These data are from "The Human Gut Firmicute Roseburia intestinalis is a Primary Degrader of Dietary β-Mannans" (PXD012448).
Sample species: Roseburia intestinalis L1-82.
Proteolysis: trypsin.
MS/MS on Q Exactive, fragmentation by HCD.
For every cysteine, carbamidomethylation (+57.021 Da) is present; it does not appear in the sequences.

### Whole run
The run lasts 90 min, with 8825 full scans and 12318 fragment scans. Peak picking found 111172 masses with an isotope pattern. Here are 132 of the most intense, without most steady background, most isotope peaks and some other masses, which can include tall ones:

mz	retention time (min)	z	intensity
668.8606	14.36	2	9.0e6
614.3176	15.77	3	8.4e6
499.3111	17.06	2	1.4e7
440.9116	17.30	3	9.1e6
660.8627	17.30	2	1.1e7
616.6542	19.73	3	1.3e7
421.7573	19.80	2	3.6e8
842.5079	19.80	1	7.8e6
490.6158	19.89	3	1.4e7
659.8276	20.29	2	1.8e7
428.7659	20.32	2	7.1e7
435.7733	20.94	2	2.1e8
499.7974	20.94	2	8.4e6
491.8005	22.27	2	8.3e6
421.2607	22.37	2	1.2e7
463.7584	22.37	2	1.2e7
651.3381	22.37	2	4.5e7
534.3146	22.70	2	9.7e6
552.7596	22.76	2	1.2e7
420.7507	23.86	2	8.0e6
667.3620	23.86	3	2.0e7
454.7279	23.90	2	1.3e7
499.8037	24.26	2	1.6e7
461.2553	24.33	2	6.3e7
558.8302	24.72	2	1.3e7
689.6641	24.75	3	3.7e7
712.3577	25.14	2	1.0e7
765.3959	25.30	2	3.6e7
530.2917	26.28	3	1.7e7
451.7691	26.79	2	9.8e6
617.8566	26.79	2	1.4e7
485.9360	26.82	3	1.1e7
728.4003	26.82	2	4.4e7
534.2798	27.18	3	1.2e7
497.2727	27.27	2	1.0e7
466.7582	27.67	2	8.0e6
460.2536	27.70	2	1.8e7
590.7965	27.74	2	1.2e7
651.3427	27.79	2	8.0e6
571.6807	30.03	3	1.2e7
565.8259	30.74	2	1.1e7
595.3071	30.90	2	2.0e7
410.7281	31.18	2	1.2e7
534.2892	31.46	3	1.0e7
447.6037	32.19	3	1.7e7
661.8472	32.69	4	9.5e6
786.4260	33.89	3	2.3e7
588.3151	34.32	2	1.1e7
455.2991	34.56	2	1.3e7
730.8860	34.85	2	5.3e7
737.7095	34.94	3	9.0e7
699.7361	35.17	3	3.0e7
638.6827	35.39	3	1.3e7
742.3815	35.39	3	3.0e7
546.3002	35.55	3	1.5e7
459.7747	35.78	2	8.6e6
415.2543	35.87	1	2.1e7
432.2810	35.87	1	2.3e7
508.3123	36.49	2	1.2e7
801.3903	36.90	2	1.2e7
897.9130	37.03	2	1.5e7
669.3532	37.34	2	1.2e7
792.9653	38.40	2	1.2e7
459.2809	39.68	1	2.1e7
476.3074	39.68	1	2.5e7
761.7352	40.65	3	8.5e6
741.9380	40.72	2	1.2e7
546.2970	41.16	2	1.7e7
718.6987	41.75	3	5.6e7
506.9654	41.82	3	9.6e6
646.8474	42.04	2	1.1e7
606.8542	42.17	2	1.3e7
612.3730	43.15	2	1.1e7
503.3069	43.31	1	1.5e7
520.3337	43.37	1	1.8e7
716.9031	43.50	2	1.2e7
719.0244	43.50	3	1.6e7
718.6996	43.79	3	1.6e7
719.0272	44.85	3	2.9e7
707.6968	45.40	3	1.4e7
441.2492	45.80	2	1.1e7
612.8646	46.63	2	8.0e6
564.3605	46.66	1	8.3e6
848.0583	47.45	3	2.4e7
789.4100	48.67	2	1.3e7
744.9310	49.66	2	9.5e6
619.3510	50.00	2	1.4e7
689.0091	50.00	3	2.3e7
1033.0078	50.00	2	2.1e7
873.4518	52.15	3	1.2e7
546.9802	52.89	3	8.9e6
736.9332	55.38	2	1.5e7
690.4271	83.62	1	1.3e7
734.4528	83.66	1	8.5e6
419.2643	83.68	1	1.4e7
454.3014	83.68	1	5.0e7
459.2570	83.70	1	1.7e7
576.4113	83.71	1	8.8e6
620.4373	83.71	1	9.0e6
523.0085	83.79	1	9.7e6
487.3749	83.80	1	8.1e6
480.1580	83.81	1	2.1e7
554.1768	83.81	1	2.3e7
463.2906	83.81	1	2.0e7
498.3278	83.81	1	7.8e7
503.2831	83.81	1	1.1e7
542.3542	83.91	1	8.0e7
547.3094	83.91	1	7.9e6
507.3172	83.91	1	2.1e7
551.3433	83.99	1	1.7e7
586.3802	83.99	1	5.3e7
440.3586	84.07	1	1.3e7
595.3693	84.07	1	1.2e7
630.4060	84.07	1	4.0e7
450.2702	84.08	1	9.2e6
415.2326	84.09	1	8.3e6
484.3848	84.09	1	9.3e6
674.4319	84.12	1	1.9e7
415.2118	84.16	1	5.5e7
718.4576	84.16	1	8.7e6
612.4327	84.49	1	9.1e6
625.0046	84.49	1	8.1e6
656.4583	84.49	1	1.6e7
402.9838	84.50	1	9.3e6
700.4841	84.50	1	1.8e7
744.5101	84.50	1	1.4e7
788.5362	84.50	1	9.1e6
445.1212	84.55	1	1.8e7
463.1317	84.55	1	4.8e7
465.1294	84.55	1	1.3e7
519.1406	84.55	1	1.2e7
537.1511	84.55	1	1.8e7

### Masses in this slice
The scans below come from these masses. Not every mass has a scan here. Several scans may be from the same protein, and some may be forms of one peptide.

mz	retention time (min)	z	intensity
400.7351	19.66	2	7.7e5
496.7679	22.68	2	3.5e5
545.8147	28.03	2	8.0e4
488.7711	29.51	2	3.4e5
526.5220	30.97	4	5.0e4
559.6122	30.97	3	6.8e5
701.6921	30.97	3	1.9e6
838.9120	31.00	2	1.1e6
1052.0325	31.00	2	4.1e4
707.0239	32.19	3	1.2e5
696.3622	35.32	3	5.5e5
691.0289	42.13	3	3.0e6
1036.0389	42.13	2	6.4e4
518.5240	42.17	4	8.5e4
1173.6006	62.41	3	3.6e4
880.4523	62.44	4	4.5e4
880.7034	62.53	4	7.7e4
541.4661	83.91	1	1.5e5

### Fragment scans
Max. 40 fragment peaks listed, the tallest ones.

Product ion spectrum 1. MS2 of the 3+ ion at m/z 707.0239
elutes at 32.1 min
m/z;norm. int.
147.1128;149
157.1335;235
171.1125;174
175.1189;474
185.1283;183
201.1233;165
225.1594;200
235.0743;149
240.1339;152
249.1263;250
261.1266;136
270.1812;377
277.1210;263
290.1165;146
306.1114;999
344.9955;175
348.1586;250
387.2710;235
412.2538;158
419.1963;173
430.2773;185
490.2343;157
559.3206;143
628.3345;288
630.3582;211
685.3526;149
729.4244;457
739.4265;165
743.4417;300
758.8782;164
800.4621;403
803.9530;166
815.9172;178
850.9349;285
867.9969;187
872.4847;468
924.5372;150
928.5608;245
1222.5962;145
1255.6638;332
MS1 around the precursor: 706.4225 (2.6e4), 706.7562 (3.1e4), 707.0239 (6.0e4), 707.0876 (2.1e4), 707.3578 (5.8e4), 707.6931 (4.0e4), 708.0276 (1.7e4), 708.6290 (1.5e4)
Assigned peaks: 175.1189 (y1), 430.2773 (y4), 559.3206 (y5), 729.4244 (y7), 800.4621 (y8), 928.5608 (y9), 1255.6638 (y12), 628.3345 (y12^2+), 685.3526 (y13^2+), 758.8782 (y14^2+), 850.9349 (y16^2+), 306.1114 (b3), 419.1963 (b4), 490.2343 (b5), 157.1335 (int(LA-CO)), 171.1125 (int(GL)), 185.1283 (int(LA)), 235.0743 (int(AM[+31.9898])), 249.1263 (int(M[+31.9898]L-CO)), 261.1266 (int(IM[+15.9949])), 277.1210 (int(M[+31.9898]L)), 348.1586 (int(AM[+31.9898]L))
Top hit: AAM[+31.9898]LAIM[+15.9949]NPDDKAGLEAALR - fairly high

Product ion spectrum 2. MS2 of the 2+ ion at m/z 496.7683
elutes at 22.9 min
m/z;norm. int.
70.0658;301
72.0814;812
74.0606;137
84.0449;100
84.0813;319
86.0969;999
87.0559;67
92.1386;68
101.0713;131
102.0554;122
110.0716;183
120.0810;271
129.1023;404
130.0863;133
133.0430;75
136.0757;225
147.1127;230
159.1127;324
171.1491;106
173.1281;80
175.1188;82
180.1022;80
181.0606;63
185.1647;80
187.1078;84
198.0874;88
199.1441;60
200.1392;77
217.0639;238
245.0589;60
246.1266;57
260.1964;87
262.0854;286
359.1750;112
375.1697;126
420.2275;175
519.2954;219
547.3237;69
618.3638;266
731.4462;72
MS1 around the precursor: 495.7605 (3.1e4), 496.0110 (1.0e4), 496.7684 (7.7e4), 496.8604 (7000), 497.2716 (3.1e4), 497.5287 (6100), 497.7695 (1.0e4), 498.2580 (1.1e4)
Assigned peaks: 147.1127 (y1), 260.1964 (y2), 420.2275 (y3), 519.2954 (y4), 618.3638 (y5), 731.4462 (y6), 262.0854 (b2), 375.1697 (b3), 129.1023 (y1-H2O), 130.0863 (y1-NH3), 198.0874 (b2-CH4SO), 245.0589 (b2-NH3), 171.1491 (int(VV-CO)), 199.1441 (int(VV)), 359.1750 (int(VVC)), 72.0814 (imm. V), 84.0813 (imm. K-NH3), 86.0969 (imm. L/I), 87.0559 (imm. N), 133.0430 (imm. C(cam))
Top hit: M[+15.9949]NIVVCIK - high

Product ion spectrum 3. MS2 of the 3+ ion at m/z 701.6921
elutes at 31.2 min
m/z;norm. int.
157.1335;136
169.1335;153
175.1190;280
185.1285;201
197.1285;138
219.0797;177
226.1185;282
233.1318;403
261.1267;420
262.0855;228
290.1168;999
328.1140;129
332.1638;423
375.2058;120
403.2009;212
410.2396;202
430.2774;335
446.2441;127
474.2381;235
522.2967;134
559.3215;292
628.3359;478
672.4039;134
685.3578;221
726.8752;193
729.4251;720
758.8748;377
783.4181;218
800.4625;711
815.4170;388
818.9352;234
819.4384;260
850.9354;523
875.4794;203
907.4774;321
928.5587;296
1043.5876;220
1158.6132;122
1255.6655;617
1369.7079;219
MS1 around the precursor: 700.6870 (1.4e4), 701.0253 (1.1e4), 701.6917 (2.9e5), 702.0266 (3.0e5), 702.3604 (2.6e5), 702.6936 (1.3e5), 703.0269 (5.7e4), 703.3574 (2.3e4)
Compared with scan 1, this peptide measures about 16.00 Da lighter. The peaks in common include scan 1's y7, y8, y9, y12, y12^2+, y13^2+, y14^2+ and y16^2+. Shifted by that mass: scan 1's b3 to 290.1168, b4 to 403.2009, b5 to 474.2381.
Assigned peaks: 175.1190 (y1), 430.2774 (y4), 559.3215 (y5), 672.4039 (y6), 729.4251 (y7), 800.4625 (y8), 928.5587 (y9), 1043.5876 (y10), 522.2967 (y10^2+), 1158.6132 (y11), 1255.6655 (y12), 628.3359 (y12^2+), 1369.7079 (y13), 685.3578 (y13^2+), 758.8748 (y14^2+), 815.4170 (y15^2+), 850.9354 (y16^2+), 907.4774 (y17^2+), 290.1168 (b3), 403.2009 (b4), 474.2381 (b5), 726.8752 (y14-CH4SO^2+), 783.4181 (y15-CH4SO^2+), 818.9352 (y16-CH4SO^2+), 875.4794 (y17-CH4SO^2+), 226.1185 (b3-CH4SO), 410.2396 (b5-CH4SO), 375.2058 (a4), 446.2441 (a5), 157.1335 (int(LA-CO)), 185.1285 (int(LA)), 219.0797 (int(AM[+15.9949])), 233.1318 (int(M[+15.9949]L-CO)), 261.1267 (int(M[+15.9949]L)), 262.0855 (int(M[+15.9949]N)), 328.1140 (int(PDD)), 332.1638 (int(AM[+15.9949]L)), 819.4384 (y16-CH4SO^2+ iso1)
Top hit: AAM[+15.9949]LAIM[+15.9949]NPDDKAGLEAALR - high

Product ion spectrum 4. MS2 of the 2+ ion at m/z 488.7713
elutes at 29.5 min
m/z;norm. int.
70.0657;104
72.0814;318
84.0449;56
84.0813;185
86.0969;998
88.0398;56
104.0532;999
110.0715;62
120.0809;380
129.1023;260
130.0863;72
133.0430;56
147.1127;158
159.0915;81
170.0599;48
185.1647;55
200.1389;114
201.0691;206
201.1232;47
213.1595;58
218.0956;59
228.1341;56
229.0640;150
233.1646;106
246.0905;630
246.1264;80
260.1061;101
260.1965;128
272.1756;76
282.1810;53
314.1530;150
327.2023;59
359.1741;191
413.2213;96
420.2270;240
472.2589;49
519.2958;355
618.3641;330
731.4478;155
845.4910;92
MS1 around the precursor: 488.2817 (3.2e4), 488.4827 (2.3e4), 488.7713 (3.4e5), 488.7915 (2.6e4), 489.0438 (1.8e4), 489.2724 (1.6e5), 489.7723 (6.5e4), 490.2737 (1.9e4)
Against scan 2, the neutral mass is about 15.99 Da lighter. The peaks in common include that scan's y1, y2, y3, y4, y5 and y6. Shifted by that mass: scan 2's b2 to 246.0905, b3 to 359.1741.
Assigned peaks: 147.1127 (y1), 260.1965 (y2), 420.2270 (y3), 519.2958 (y4), 618.3641 (y5), 731.4478 (y6), 845.4910 (y7), 246.0905 (b2), 359.1741 (b3), 129.1023 (y1-H2O), 130.0863 (y1-NH3), 229.0640 (b2-NH3), 218.0956 (a2), 185.1647 (int(IV-CO)), 200.1389 (int(NI-CO)), 213.1595 (int(IV)), 228.1341 (int(NI)), 260.1061 (int(VC)), 327.2023 (int(NIV)), 472.2589 (int(IVVC)), 72.0814 (imm. V), 84.0813 (imm. K-NH3), 86.0969 (imm. L/I), 104.0532 (imm. M), 133.0430 (imm. C(cam))
Top hit: MNIVVCIK - high

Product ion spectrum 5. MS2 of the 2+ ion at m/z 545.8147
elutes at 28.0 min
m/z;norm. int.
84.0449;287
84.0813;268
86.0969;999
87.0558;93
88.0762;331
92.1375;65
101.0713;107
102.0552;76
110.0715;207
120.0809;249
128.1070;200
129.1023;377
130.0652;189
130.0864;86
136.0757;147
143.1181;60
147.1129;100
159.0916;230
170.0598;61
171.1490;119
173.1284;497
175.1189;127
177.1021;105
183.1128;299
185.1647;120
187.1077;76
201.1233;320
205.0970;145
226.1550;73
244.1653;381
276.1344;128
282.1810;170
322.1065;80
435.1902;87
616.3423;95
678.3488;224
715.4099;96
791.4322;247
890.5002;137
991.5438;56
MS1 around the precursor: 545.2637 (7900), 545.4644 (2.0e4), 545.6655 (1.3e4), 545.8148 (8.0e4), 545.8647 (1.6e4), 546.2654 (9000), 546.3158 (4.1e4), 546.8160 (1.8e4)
Assigned peaks: 147.1129 (y1), 244.1653 (y2), 678.3488 (y6), 791.4322 (y7), 890.5002 (y8), 991.5438 (y9), 201.1233 (b2), 129.1023 (y1-H2O), 130.0864 (y1-NH3), 226.1550 (y2-H2O), 183.1128 (b2-H2O), 282.1810 (b3-H2O), 173.1284 (a2), 322.1065 (int(TM[+31.9898]G)), 435.1902 (int(LTM[+31.9898]G)), 84.0813 (imm. K-NH3), 86.0969 (imm. L/I)
Top hit: VTVLTM[+31.9898]GLPK - fairly high

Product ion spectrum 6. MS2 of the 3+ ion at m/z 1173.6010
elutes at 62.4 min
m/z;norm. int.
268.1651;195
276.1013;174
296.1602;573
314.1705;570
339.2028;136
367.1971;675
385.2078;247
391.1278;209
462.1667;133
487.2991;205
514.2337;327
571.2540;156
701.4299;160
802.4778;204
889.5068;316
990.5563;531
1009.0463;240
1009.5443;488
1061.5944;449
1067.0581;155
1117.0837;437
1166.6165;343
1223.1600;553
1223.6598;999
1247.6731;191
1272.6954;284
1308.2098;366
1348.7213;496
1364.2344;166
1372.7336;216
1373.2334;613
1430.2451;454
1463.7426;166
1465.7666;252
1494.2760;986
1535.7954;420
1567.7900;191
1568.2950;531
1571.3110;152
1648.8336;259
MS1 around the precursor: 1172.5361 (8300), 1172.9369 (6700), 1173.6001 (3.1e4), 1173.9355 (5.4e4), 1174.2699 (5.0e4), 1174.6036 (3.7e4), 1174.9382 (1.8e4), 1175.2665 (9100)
Assigned peaks: 487.2991 (y5), 701.4299 (y7), 802.4778 (y8), 889.5068 (y9), 990.5563 (y10), 1061.5944 (y11), 1247.6731 (y12), 1348.7213 (y13), 1463.7426 (y14), 1648.8336 (y17), 1009.0463 (y20^2+), 1117.0837 (y22^2+), 1166.6165 (y23^2+), 1223.1600 (y24^2+), 1272.6954 (y25^2+), 1308.2098 (y26^2+), 1372.7336 (y27^2+), 1430.2451 (y28^2+), 1465.7666 (y29^2+), 1494.2760 (y30^2+), 1567.7900 (y31^2+), 314.1705 (b3), 385.2078 (b4), 1535.7954 (y31-CH4SO^2+), 296.1602 (b3-H2O), 367.1971 (b4-H2O), 514.2337 (b5-H2O), 571.2540 (b6-H2O), 276.1013 (int(AM[+15.9949]G)), 391.1278 (int(M[+15.9949]GAD)), 1009.5443 (y20^2+ iso1), 1223.6598 (y24^2+ iso1), 1373.2334 (y27^2+ iso1), 1568.2950 (y31^2+ iso1)
Top hit: EALAM[+15.9949]GADEAVLVTDRVLGGADTWATSTTIAGALR - high

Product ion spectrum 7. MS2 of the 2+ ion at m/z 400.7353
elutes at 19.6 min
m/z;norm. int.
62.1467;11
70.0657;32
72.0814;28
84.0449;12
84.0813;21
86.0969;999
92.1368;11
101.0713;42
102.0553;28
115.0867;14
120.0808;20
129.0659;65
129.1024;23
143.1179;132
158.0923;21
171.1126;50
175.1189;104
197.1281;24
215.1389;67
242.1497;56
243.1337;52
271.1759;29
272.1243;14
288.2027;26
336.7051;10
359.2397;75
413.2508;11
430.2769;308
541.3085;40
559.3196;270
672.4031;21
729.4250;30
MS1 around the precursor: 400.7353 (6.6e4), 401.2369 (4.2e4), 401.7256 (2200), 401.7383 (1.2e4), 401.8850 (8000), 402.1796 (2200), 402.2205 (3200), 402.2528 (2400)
Compared with scan 3, this peptide measures about 1302.60 Da lighter. Shared peaks include scan 3's y1, y4, y5, y6 and y7.
Assigned peaks: 175.1189 (y1), 288.2027 (y2), 359.2397 (y3), 430.2769 (y4), 559.3196 (y5), 672.4031 (y6), 336.7051 (y6^2+), 729.4250 (y7), 129.0659 (b2), 242.1497 (b3), 158.0923 (y1-NH3), 271.1759 (y2-NH3), 413.2508 (y4-NH3), 541.3085 (y5-H2O), 101.0713 (a2), 143.1179 (int(GL-CO)), 171.1126 (int(GL)), 215.1389 (int(LE-CO)), 243.1337 (int(LE)), 272.1243 (int(EAA)), 84.0449 (imm. E-H2O), 86.0969 (imm. L/I), 102.0553 (imm. E)
Top hit: AGLEAALR - high

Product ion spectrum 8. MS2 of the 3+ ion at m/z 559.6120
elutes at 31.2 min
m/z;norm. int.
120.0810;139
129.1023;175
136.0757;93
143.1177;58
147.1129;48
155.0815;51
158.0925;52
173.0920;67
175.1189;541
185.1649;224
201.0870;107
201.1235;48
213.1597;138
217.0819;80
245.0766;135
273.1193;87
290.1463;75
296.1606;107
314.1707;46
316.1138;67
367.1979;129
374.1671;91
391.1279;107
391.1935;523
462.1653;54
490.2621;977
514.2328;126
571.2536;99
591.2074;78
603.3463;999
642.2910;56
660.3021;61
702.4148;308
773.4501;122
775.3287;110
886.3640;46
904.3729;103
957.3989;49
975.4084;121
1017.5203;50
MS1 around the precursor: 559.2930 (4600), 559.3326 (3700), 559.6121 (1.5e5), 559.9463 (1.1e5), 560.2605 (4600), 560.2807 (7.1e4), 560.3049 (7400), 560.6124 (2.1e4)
Assigned peaks: 175.1189 (y1), 290.1463 (y2), 391.1935 (y3), 490.2621 (y4), 603.3463 (y5), 702.4148 (y6), 773.4501 (y7), 1017.5203 (y9), 201.0870 (b2), 314.1707 (b3), 660.3021 (b7), 775.3287 (b8), 904.3729 (b9), 975.4084 (b10), 158.0925 (y1-NH3), 273.1193 (y2-NH3), 374.1671 (y3-NH3), 296.1606 (b3-H2O), 367.1979 (b4-H2O), 514.2328 (b5-H2O), 571.2536 (b6-H2O), 642.2910 (b7-H2O), 886.3640 (b9-H2O), 957.3989 (b10-H2O), 173.0920 (a2), 185.1649 (int(VL-CO)), 201.1235 (int(VT)), 213.1597 (int(VL)), 217.0819 (int(TD)), 245.0766 (int(DE)), 316.1138 (int(ADE)), 391.1279 (int(M[+15.9949]GAD))
Top hit: EALAM[+15.9949]GADEAVLVTDR - high

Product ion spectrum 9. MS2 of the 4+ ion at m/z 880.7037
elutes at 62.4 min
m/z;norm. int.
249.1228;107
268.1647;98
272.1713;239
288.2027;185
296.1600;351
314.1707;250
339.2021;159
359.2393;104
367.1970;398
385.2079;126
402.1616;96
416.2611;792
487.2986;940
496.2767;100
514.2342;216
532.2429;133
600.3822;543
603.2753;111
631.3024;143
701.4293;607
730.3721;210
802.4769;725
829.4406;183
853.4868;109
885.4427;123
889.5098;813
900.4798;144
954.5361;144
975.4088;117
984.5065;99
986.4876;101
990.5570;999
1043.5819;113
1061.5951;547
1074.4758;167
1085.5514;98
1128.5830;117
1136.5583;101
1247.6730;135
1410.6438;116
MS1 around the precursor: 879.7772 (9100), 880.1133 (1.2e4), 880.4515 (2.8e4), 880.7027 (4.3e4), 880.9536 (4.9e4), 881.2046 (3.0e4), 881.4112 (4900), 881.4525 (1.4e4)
Assigned peaks: 288.2027 (y2), 359.2393 (y3), 416.2611 (y4), 487.2986 (y5), 600.3822 (y6), 701.4293 (y7), 802.4769 (y8), 889.5098 (y9), 990.5570 (y10), 1061.5951 (y11), 1247.6730 (y12), 314.1707 (b3), 385.2079 (b4), 532.2429 (b5), 975.4088 (b10), 1074.4758 (b11), 1136.5583 (b23^2+), 1043.5819 (y11-H2O), 296.1600 (b3-H2O), 367.1970 (b4-H2O), 514.2342 (b5-H2O)
Top hit: EALAM[+15.9949]GADEAVLVTDRVLGGADTWATSTTIAGALR isolated at M+1 - fairly high

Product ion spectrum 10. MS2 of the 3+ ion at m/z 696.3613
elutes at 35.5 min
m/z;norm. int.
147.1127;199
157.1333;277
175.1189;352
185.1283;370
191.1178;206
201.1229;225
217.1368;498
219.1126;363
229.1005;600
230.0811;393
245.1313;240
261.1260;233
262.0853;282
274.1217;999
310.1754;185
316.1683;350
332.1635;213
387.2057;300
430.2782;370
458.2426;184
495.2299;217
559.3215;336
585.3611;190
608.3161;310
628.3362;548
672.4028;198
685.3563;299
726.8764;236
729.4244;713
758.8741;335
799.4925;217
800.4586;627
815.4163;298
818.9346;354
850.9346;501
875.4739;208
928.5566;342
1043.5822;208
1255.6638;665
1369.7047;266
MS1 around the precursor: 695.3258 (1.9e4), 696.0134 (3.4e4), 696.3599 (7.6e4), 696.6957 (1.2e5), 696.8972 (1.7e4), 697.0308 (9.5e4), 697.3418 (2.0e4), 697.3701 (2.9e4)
Compared with scan 3, this peptide measures about 15.99 Da lighter. The peaks in common include scan 3's y10, y12, y12^2+, y13, y13^2+, y14^2+, y15^2+ and y16^2+. Shifted by that mass: that scan's b3 to 274.1217, b4 to 387.2057, b5 to 458.2426.
Assigned peaks: 175.1189 (y1), 430.2782 (y4), 559.3215 (y5), 672.4028 (y6), 729.4244 (y7), 800.4586 (y8), 928.5566 (y9), 1043.5822 (y10), 1255.6638 (y12), 628.3362 (y12^2+), 1369.7047 (y13), 685.3563 (y13^2+), 758.8741 (y14^2+), 815.4163 (y15^2+), 850.9346 (y16^2+), 274.1217 (b3), 387.2057 (b4), 458.2426 (b5), 726.8764 (y14-CH4SO^2+), 818.9346 (y16-CH4SO^2+), 157.1333 (int(LA-CO)), 185.1283 (int(LA)), 217.1368 (int(ML-CO)), 245.1313 (int(ML)), 261.1260 (int(IM[+15.9949])), 262.0853 (int(M[+15.9949]N)), 316.1683 (int(AML)), 332.1635 (int(AIM[+15.9949]))
Top hit: AAMLAIM[+15.9949]NPDDKAGLEAALR - high

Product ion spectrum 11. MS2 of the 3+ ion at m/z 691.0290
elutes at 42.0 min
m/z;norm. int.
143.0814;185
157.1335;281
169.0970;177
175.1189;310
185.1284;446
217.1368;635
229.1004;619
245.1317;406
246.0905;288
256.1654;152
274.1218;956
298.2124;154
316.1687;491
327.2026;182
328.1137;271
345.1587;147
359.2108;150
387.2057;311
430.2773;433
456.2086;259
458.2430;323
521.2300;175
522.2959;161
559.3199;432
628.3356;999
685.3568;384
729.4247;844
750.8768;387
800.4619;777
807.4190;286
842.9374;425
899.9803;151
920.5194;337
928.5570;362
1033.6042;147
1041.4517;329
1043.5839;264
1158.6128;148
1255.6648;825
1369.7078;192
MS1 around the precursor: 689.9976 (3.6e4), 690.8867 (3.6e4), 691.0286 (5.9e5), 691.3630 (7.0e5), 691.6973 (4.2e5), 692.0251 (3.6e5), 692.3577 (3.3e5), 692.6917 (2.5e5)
Compared with scan 10, the neutral mass is about 16.00 Da lighter. The peaks in common include scan 10's y7, y8, y9, y10, y12, y12^2+, y13 and y13^2+. Moved by the same mass, divided by the ion's charge: scan 10's y14^2+ to 750.8768, y15^2+ to 807.4190, y16^2+ to 842.9374.
Assigned peaks: 175.1189 (y1), 430.2773 (y4), 559.3199 (y5), 729.4247 (y7), 800.4619 (y8), 928.5570 (y9), 1043.5839 (y10), 522.2959 (y10^2+), 1158.6128 (y11), 1255.6648 (y12), 628.3356 (y12^2+), 1369.7078 (y13), 685.3568 (y13^2+), 750.8768 (y14^2+), 807.4190 (y15^2+), 842.9374 (y16^2+), 143.0814 (b2), 274.1218 (b3), 387.2057 (b4), 458.2430 (b5), 359.2108 (a4), 157.1335 (int(LA-CO)), 185.1284 (int(LA)), 217.1368 (int(ML-CO)), 245.1317 (int(ML)), 246.0905 (int(MN)), 256.1654 (int(AAL)), 298.2124 (int(LAI)), 316.1687 (int(AML)), 328.1137 (int(PDD)), 456.2086 (int(PDDK))
Top hit: AAMLAIMNPDDKAGLEAALR - high

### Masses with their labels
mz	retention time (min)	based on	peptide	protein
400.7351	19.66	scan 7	AGLEAALR	carD
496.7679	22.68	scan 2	M[+15.9949]NIVVCIK	carD
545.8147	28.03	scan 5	VTVLTM[+31.9898]GLPK	carD
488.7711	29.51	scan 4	MNIVVCIK	carD
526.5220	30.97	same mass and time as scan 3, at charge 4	AAM[+15.9949]LAIM[+15.9949]NPDDKAGLEAALR	carD
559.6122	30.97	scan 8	EALAM[+15.9949]GADEAVLVTDR	carD
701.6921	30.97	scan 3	AAM[+15.9949]LAIM[+15.9949]NPDDKAGLEAALR	carD
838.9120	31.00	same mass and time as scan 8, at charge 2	EALAM[+15.9949]GADEAVLVTDR	carD
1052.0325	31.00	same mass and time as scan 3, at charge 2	AAM[+15.9949]LAIM[+15.9949]NPDDKAGLEAALR	carD
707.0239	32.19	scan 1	AAM[+31.9898]LAIM[+15.9949]NPDDKAGLEAALR	carD
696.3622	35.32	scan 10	AAMLAIM[+15.9949]NPDDKAGLEAALR	carD
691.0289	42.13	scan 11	AAMLAIMNPDDKAGLEAALR	carD
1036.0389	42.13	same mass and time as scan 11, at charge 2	AAMLAIMNPDDKAGLEAALR	carD
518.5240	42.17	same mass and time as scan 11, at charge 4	AAMLAIMNPDDKAGLEAALR	carD
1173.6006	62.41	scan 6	EALAM[+15.9949]GADEAVLVTDRVLGGADTWATSTTIAGALR	carD
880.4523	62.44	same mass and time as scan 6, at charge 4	EALAM[+15.9949]GADEAVLVTDRVLGGADTWATSTTIAGALR	carD
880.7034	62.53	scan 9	EALAM[+15.9949]GADEAVLVTDRVLGGADTWATSTTIAGALR isolated at M+1	carD
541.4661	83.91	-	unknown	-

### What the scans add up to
- Scans 1, 2, 3, 4, 5, 6, 7, 8, 9, 10 and 11: 6 peptides of Electron transfer flavoprotein small subunit (carD, C7G574). These scans cover residues 1-8, 28-47, 56-65 and 72-106 of its 260 residues.